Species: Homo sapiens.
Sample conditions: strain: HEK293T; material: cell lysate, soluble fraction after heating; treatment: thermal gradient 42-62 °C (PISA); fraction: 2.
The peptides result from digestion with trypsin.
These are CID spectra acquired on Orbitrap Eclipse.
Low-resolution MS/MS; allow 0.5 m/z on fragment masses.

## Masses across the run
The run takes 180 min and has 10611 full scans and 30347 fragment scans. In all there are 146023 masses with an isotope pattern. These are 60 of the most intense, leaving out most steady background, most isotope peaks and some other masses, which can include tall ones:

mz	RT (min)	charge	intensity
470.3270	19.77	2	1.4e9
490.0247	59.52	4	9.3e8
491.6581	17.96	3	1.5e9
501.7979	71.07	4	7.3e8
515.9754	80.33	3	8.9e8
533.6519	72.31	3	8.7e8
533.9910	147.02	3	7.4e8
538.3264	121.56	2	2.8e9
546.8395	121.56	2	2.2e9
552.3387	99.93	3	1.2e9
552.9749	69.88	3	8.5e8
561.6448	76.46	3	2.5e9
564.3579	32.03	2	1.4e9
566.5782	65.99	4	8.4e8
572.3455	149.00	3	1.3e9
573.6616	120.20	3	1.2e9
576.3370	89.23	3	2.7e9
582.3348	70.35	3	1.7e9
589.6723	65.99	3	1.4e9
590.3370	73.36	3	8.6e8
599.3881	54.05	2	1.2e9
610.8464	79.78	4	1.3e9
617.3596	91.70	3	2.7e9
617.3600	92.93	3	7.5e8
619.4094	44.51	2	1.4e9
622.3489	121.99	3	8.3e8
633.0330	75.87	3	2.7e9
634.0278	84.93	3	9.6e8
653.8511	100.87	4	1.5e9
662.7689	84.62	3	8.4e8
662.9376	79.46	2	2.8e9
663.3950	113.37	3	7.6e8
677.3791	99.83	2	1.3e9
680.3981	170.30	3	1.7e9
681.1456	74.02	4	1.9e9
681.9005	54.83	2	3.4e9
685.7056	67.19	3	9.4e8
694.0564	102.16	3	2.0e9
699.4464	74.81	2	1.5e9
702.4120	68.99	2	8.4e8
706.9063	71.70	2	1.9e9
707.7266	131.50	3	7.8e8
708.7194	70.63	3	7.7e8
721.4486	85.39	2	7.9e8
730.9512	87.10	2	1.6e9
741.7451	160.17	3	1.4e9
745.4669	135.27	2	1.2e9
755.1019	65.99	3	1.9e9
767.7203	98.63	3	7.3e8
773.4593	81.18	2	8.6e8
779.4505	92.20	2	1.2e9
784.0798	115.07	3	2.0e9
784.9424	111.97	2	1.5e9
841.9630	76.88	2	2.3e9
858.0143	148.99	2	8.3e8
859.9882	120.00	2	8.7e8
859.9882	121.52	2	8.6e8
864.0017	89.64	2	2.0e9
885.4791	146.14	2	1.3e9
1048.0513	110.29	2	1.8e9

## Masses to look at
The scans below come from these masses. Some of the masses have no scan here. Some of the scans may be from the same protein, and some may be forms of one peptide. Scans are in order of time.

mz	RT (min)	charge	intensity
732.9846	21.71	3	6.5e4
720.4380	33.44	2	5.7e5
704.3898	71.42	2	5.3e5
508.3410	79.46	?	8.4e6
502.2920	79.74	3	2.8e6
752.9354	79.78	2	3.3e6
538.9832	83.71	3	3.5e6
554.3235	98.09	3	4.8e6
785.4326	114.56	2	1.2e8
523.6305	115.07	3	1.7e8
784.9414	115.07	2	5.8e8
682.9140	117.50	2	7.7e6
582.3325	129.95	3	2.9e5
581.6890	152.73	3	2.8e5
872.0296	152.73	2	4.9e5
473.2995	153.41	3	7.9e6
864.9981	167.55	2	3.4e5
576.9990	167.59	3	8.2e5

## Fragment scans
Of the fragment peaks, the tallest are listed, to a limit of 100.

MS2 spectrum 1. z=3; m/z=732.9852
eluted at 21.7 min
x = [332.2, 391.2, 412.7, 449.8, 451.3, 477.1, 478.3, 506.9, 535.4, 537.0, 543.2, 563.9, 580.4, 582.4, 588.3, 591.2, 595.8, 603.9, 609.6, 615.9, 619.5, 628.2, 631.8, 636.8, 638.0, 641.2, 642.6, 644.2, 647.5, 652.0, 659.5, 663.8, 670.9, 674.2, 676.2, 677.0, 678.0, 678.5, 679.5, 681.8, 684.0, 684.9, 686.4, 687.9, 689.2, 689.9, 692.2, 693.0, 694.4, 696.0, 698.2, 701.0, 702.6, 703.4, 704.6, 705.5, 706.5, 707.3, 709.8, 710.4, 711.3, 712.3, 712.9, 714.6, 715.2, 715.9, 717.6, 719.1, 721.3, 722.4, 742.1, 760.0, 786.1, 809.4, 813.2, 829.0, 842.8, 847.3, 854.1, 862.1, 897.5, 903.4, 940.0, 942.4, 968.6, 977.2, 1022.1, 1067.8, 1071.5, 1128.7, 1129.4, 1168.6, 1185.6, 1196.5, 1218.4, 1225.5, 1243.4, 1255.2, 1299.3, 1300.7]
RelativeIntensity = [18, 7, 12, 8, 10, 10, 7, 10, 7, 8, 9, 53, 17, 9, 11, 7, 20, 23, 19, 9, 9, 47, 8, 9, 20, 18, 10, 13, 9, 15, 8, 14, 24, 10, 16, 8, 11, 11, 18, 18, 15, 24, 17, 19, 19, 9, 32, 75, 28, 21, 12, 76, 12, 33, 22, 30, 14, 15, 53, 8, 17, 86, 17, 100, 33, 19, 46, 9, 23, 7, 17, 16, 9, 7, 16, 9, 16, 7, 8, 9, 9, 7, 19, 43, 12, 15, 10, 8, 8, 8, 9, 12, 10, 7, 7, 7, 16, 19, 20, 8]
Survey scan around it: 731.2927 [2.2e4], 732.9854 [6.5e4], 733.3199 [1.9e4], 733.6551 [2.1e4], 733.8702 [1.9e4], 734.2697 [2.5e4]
Peak annotations:
y12++	693.0
y10++	563.9
y11++	628.2
b8	942.4
b13	1299.3
y2	580.4
b7	813.2
y14++	842.8
b15++	707.3
y1	451.3
y8++	506.9
b11	1185.6
y13++	786.1
y3-NH3	710.4
b10	1128.7
y6++	449.8
b9	1071.5
b17++	809.4
y9++	535.4
b12-NH3	1225.5
Plausible peptides: {"QDPGDNWEEGGGGGGGM[+15.9949]EK[+304.2071]": 0.99}

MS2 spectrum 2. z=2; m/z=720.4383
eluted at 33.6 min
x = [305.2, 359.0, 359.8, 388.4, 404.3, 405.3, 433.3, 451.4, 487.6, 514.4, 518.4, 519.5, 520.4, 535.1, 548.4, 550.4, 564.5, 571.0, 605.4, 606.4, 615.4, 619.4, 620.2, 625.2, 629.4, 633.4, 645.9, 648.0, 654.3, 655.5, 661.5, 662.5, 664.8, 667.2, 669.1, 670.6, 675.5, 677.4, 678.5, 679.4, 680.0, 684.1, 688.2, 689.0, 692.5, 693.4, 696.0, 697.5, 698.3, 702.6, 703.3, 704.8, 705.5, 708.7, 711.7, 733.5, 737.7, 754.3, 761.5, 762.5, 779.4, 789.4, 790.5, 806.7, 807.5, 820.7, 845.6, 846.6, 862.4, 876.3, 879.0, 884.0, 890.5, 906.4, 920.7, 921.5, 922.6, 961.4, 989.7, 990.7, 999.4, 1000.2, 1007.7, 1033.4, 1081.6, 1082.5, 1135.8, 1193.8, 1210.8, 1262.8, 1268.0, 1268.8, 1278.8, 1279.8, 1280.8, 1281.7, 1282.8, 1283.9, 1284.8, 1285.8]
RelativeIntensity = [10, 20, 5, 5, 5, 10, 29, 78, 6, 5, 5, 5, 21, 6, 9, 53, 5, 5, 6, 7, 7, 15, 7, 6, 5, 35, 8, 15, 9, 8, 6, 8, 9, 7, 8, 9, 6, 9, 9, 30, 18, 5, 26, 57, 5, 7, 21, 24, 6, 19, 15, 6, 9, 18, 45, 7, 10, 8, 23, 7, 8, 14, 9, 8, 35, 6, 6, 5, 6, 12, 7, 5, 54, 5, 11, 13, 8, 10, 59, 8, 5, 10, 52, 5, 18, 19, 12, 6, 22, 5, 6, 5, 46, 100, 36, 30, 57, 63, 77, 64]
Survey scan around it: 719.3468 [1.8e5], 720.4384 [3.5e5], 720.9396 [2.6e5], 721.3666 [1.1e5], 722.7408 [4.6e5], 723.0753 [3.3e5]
Peak annotations:
y1	451.4
b7	989.7
y6	1007.7
precursor-H2O++	711.7
b4	633.4
y4	807.5
y3	679.4
b2	433.3
b5	761.5
a2	405.3
b7 13C	990.7
y3-NH3	662.5
b4-H2O	615.4
b5 13C	762.5
a5	733.5
a4	605.4
y3-H2O	661.5
y4++	404.3
b3-H2O	514.4
y2	564.5
Plausible peptides: {"[+304.2071]-AGVTQDLK[+304.2071]": 0.75, "[+304.2071]-GGLTQDLK[+304.2071]": 0.15}

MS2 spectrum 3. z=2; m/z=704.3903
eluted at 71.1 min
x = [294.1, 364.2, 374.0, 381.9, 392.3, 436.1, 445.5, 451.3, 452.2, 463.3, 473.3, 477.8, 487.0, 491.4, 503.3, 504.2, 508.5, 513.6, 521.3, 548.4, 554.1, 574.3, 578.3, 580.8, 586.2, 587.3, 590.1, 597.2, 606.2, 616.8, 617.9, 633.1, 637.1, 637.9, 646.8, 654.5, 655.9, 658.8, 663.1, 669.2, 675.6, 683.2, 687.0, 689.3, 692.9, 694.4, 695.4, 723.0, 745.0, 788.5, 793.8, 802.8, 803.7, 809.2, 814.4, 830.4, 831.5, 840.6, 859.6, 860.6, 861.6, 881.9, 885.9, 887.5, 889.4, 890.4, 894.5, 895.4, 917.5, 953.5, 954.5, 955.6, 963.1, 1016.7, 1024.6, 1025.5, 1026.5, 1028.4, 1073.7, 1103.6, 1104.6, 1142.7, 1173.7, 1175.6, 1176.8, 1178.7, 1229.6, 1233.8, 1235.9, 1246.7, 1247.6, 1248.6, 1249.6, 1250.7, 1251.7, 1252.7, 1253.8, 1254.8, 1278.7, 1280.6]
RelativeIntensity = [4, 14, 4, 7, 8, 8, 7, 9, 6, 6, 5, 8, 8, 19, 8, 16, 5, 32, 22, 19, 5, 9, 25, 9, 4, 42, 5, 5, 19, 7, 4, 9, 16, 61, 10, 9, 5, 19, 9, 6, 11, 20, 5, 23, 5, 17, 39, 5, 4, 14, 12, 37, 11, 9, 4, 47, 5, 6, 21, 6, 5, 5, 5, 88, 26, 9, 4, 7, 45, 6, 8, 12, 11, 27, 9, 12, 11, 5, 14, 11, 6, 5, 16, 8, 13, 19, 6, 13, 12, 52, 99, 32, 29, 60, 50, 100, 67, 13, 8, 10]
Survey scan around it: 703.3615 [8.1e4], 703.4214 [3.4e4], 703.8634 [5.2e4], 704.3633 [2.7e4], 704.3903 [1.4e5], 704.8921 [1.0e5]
Peak annotations:
b6	887.5
y6	830.4
y7	917.5
precursor-H2O++	695.4
y8	1016.7
b3	578.3
y3	521.3
a6	859.6
b2	491.4
y3-NH3	504.2
b5	788.5
b7	1073.7
a1	364.2
b8	1233.8
b1	392.3
a2	463.3
y6 13C	831.5
b2-H2O	473.3
Plausible peptides: {"[+304.2071]-SVSPLVWC[+57.0215]R": 0.99}

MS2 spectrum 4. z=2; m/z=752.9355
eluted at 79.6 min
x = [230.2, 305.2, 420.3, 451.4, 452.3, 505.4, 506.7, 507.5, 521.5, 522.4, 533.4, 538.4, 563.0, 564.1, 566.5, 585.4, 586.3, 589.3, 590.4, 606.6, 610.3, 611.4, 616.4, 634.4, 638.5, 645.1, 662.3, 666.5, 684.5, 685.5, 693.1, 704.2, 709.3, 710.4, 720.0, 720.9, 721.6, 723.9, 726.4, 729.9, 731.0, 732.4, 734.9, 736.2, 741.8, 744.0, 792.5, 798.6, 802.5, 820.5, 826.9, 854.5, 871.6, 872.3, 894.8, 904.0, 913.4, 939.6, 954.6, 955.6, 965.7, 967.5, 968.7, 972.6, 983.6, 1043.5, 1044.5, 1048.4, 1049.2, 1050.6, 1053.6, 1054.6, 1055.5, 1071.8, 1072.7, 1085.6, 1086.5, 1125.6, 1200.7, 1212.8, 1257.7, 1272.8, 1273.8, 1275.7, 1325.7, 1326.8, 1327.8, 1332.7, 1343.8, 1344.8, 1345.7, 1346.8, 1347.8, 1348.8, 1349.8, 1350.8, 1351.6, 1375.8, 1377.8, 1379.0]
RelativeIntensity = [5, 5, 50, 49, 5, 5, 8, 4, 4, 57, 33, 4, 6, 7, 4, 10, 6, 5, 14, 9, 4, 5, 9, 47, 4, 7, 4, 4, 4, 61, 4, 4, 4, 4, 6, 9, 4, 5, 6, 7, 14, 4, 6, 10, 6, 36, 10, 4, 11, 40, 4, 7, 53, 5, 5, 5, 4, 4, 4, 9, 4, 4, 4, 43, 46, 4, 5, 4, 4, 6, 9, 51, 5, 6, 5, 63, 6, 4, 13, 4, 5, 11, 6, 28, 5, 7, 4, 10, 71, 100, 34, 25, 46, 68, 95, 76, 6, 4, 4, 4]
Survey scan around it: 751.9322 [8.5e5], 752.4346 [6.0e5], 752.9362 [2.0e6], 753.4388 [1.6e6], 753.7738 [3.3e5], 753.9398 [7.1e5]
Peak annotations:
y6	1085.6
y3	685.5
y2	522.4
y4	871.6
b6	1054.6
b1	420.3
y1	451.4
b3	634.4
b5	983.6
y5	972.6
b4	820.5
precursor-H2O++	744.0
b2	533.4
b4-H2O	802.5
a4	792.5
b3-H2O	616.4
y5-NH3 or a5	955.6
a3	606.6
y6 13C	1086.5
y1 13C	452.3
b6 13C	1055.5
y5-H2O	954.6
Plausible peptides: {"[+304.2071]-DLTWYAK[+304.2071]": 0.99}

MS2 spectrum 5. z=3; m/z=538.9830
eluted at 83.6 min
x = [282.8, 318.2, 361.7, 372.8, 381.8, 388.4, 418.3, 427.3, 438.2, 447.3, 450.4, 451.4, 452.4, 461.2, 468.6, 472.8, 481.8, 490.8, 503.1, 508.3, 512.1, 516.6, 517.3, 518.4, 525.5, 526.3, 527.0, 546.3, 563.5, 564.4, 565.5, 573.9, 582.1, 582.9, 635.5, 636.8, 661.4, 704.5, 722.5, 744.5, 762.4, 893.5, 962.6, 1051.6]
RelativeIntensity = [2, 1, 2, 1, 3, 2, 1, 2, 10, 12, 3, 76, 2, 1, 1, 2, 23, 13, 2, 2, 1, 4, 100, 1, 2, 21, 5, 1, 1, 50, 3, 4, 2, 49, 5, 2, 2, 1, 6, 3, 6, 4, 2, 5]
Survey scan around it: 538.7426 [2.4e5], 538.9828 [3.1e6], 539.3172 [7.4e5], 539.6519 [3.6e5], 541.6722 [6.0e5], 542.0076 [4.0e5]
Peak annotations:
b7-H2O++	517.3
y1	451.4
y2	564.4
b8++	582.9
b6-H2O++	481.8
b7++	526.3
b6++	490.8
b5++	447.3
b5-H2O++	438.2
y4	722.5
b4	762.4
y3	635.5
b7	1051.6
b8-H2O++	573.9
b5	893.5
b4-H2O	744.5
y2 13C	565.5
b4++	381.8
y4++	361.7
y2++	282.8
y1 13C	452.4
b3	661.4
b1	418.3
Plausible peptides: {"[+304.2071]-LDQTMSALK[+304.2071]": 0.99}

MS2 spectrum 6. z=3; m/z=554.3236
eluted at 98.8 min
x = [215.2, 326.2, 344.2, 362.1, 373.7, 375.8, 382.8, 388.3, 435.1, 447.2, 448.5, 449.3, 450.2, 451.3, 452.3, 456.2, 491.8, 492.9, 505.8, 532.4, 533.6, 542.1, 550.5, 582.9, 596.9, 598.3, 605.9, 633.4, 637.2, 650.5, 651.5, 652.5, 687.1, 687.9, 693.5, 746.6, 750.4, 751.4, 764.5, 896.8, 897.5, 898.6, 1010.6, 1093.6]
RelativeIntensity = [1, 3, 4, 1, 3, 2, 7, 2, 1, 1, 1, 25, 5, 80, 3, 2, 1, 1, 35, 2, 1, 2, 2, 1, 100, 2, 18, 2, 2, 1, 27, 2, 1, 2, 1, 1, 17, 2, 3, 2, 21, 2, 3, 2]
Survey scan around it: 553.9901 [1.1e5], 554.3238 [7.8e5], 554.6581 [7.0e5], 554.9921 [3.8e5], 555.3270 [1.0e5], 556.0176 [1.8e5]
Peak annotations:
y1	451.3
y6++ or b6++	505.8
y3	651.5
b5++	449.3
b5	897.5
b1	452.3
y4	764.5
y4-H2O++	373.7
y3 13C	652.5
b5 13C	898.6
Plausible peptides: {"[+304.2071]-FQAMDISLK[+304.2071]": 0.95}

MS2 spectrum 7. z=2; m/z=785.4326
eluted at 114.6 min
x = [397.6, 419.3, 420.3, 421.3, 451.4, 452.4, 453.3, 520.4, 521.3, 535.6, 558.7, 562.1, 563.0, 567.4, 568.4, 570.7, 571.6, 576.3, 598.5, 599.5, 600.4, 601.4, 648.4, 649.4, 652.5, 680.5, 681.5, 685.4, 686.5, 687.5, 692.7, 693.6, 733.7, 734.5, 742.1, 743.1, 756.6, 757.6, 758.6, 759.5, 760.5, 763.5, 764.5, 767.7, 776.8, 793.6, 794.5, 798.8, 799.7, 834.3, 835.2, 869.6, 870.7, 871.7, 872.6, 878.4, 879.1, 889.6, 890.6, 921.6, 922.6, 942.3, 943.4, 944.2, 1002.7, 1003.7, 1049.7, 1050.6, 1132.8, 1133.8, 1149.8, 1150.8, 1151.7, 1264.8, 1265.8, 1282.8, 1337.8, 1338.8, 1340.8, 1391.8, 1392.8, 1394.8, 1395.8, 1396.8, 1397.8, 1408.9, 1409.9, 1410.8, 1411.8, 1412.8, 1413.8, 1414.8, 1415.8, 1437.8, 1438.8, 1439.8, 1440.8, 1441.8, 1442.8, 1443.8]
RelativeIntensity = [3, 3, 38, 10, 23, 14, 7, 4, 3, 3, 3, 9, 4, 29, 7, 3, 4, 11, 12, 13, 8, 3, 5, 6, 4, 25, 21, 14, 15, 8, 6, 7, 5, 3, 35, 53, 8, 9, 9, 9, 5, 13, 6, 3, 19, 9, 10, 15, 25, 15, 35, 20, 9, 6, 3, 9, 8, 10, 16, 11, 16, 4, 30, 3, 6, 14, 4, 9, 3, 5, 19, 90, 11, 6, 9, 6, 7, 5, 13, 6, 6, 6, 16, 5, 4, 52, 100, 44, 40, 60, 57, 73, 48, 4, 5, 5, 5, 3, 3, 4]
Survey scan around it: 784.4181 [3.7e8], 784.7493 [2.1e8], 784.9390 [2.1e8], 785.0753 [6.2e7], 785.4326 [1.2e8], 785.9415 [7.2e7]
Peak annotations:
y9	1150.8
b1	420.3
b2	567.4
b3	680.5
precursor-H2O++	776.8
b9	1395.8
b5	922.6
y7	890.6
y8	1003.7
b7	1151.7
b1 13C	421.3
b8-NH3	1265.8
b4	793.6
b6	1050.6
b2 13C	568.4
b8	1282.8
b8-H2O	1264.8
y5	648.4
b9 13C	1396.8
y4	520.4
a3	652.5
y3	419.3
y9-H2O	1132.8
Plausible peptides: {"[+304.2071]-DFLLQ[+0.9840]QTMLR": 0.40, "[+304.2071]-DFLLQQ[+0.9840]TMLR": 0.30}

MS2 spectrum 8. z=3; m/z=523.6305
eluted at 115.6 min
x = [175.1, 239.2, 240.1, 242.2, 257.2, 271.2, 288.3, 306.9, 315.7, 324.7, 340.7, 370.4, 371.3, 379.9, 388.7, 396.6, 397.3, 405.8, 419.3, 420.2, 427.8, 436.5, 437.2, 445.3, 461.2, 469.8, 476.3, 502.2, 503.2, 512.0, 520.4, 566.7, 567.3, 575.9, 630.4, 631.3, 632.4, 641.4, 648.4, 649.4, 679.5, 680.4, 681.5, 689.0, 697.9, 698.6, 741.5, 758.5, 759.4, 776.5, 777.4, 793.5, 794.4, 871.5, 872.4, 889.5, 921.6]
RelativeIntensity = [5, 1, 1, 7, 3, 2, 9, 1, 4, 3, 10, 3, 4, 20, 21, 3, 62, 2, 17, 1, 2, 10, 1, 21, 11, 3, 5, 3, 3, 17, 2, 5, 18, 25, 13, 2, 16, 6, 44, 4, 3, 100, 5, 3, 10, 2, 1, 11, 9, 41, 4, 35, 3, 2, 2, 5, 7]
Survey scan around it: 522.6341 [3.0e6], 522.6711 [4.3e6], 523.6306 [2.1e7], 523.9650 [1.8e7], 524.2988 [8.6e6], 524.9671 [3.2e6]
Peak annotations:
b3	680.4
b4++	397.3
y5	648.4
y6	776.5
b4	793.5
y6++	388.7
y7++	445.3
y6-H2O++	379.9
b2	567.3
y3	419.3
b8-H2O++	632.4
y5-H2O	630.4
b5++	461.2
y6-H2O	758.5
y7-H2O++	436.5
b9++	697.9
y2	288.3
b5	921.6
b8++	641.4
b3 13C	681.5
y1	175.1
y7	889.5
y5 13C	649.4
y6 13C	777.4
y5-H2O++	315.7
y4-NH3	503.2
b4 13C	794.4
y5++	324.7
b9-H2O++	689.0
y4	520.4
y5-H2O 13C	631.3
Plausible peptides: {"[+304.2071]-DFLLQQTMLR": 0.99}

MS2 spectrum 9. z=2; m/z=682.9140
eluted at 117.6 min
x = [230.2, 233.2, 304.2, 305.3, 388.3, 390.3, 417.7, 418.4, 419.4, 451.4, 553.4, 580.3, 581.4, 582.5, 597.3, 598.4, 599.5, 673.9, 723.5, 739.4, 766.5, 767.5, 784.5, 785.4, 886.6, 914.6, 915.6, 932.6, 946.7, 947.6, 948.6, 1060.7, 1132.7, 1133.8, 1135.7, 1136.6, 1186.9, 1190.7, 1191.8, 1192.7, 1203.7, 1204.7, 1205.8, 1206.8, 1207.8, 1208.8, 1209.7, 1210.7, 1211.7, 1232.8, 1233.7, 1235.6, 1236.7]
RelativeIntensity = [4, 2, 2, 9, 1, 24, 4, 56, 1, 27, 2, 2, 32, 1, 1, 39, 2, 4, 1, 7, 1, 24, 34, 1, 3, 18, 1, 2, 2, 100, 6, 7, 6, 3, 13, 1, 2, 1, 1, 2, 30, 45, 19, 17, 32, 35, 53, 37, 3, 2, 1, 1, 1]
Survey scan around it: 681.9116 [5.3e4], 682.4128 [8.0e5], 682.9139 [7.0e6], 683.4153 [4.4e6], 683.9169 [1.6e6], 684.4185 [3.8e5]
Peak annotations: none made
Plausible peptides: no reliable match

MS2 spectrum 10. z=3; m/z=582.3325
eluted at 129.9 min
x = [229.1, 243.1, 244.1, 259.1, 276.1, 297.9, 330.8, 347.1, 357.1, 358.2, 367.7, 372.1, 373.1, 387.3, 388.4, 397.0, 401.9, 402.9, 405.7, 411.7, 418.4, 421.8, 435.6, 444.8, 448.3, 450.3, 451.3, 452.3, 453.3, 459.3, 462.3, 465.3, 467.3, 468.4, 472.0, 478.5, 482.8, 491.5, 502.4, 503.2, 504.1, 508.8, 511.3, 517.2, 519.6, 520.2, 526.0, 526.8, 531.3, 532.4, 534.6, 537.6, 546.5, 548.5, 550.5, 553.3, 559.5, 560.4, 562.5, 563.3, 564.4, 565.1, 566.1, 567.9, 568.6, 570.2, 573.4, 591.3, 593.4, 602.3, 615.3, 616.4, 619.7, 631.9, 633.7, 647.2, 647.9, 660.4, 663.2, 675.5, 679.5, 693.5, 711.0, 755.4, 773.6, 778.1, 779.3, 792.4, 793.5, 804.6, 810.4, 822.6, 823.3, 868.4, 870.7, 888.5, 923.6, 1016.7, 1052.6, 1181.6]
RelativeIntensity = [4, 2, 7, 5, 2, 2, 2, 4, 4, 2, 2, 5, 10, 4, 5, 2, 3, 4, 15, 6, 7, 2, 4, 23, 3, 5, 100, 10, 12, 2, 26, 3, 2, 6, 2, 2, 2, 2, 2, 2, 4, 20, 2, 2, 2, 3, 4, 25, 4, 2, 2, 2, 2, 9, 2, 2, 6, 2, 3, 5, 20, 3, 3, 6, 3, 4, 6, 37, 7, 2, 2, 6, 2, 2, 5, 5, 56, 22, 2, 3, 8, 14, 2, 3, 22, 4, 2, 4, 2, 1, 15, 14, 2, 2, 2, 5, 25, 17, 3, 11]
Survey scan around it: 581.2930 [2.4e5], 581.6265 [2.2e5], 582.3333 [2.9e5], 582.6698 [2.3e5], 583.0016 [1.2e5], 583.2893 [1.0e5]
Peak annotations:
y1	451.3
b8++	647.9
b5++	462.3
b6++	526.8
b5	923.6
y2	564.4
b4++	405.7
b4	810.4
y4	822.6
y3	693.5
b5-H2O++	453.3
b7	1181.6
y1 13C	452.3
b3	679.5
b1	418.4
y5++	468.4
b6	1052.6
y3-H2O	675.5
Plausible peptides: {"[+304.2071]-IM[+15.9949]NMIEEIK[+304.2071]": 0.95, "[+304.2071]-IMNM[+15.9949]IEEIK[+304.2071]": 0.05}

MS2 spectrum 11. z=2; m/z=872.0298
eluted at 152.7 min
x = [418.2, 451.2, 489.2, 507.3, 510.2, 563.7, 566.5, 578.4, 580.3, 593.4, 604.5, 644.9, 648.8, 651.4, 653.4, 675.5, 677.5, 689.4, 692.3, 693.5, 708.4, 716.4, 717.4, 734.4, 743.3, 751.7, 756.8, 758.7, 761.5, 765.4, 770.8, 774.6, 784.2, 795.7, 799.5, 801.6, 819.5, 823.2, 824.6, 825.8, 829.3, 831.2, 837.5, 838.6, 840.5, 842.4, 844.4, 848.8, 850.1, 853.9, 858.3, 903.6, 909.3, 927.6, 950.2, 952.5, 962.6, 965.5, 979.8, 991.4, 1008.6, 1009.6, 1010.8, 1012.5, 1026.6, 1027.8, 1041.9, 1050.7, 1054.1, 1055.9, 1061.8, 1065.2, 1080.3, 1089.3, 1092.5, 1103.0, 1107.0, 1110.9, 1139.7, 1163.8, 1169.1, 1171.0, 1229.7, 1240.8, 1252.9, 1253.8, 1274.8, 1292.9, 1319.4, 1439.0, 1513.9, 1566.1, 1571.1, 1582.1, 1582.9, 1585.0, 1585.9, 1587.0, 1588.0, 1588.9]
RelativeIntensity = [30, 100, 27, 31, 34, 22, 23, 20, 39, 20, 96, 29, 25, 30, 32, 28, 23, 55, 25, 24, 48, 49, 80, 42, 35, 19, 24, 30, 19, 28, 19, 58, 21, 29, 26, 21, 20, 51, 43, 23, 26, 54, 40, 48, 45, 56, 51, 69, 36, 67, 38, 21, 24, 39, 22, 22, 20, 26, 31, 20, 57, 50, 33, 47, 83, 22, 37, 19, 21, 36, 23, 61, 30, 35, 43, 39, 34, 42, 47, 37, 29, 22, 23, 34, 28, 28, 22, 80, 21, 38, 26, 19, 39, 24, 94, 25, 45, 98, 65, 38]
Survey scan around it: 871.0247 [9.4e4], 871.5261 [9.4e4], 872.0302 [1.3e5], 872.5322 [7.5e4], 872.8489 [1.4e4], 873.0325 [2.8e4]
Peak annotations:
y1	451.2
b3	604.5
y6	1026.6
b4	717.4
b9	1292.9
b5	774.6
y7	1139.7
y4	840.5
y2	580.3
b8	1163.8
y3-H2O	675.5
y8	1252.9
y5-NH3	952.5
b9-H2O	1274.8
b6	903.6
b7	1050.7
Plausible peptides: {"[+304.2071]-SVLIGEFLEK[+304.2071]": 0.99}

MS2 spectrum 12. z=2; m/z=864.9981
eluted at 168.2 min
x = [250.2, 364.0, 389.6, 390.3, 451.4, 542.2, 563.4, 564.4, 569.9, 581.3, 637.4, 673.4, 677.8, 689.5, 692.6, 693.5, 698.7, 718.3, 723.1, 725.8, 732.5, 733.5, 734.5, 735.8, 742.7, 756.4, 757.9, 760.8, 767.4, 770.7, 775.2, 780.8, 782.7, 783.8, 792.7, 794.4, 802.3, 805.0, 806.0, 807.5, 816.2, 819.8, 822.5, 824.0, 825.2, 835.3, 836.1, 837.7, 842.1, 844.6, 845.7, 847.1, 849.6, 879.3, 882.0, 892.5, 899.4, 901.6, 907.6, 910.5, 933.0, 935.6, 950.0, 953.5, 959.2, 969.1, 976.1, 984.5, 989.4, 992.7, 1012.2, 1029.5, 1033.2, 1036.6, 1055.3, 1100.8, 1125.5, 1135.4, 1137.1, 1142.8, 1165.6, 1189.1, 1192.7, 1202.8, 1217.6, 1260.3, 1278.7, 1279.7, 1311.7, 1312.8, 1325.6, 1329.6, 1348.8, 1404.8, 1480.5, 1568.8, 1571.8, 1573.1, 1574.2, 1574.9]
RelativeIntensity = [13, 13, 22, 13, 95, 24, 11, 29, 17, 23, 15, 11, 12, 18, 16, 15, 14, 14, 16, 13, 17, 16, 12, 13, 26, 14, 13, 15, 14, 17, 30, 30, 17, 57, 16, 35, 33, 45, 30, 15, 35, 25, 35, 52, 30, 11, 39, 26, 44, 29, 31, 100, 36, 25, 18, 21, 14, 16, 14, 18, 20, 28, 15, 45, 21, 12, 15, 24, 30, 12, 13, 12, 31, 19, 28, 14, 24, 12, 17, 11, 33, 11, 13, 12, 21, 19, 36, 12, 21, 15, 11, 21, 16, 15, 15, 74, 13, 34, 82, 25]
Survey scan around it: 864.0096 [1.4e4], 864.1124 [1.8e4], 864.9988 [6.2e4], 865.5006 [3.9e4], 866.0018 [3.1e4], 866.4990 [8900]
Relative to scan 10, the neutral mass is about 15.99 Da lighter. Shared peaks include scan 10's y1, y2 and y4. Moved by the same mass: scan 10's b4 to 794.4, b5 to 907.6, b6 to 1036.6, b7 to 1165.6.
Peak annotations:
y1	451.4
b8	1278.7
b4	794.4
y4	822.5
b7	1165.6
y2	564.4
y5	935.6
y8	1311.7
b6	1036.6
y8 13C	1312.8
b5	907.6
a1	390.3
b8 13C	1279.7
Plausible peptides: {"[+304.2071]-IMNMIEEIK[+304.2071]": 0.90}

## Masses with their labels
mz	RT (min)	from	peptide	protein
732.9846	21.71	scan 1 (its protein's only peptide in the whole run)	QDPGDNWEEGGGGGGGM[+15.9949]EK[+304.2071]	CDV3 (rests on one peptide)
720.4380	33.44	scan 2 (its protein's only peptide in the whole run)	[+304.2071]-AGVTQDLK[+304.2071] (uncertain)	TEX35, if the peptide is right (rests on one peptide)
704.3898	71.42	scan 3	[+304.2071]-SVSPLVWC[+57.0215]R	SLAIN2
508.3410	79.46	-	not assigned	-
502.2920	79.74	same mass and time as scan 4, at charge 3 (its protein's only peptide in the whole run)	[+304.2071]-DLTWYAK[+304.2071]	MMTAG2 (rests on one peptide)
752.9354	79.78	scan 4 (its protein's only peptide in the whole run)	[+304.2071]-DLTWYAK[+304.2071]	MMTAG2 (rests on one peptide)
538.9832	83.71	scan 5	[+304.2071]-LDQTMSALK[+304.2071]	SLAIN2
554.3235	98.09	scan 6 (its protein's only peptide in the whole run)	[+304.2071]-FQAMDISLK[+304.2071]	CDC45 (rests on one peptide)
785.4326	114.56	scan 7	[+304.2071]-DFLLQ[+0.9840]QTMLR (only a guess)	GLO1, if the peptide is right
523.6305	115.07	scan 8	[+304.2071]-DFLLQQTMLR	GLO1
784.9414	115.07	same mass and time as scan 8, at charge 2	[+304.2071]-DFLLQQTMLR	GLO1
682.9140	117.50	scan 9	not assigned	-
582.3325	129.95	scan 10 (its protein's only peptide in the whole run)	[+304.2071]-IM[+15.9949]NMIEEIK[+304.2071] (site uncertain)	BAIAP2L1 (rests on one peptide)
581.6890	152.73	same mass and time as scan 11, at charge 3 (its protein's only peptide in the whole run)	[+304.2071]-SVLIGEFLEK[+304.2071]	RNMT (rests on one peptide)
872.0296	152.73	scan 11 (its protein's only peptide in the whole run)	[+304.2071]-SVLIGEFLEK[+304.2071]	RNMT (rests on one peptide)
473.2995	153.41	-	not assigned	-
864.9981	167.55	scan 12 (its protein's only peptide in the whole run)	[+304.2071]-IMNMIEEIK[+304.2071]	BAIAP2L1 (rests on one peptide)
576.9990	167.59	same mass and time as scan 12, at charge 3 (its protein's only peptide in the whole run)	[+304.2071]-IMNMIEEIK[+304.2071]	BAIAP2L1 (rests on one peptide)

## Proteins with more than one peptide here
- Scans 3 and 5: 2 peptides of SLAIN motif-containing protein 2 (SLAIN2, Q9P270). These scans cover residues 145-153 and 174-182 of its 581 residues.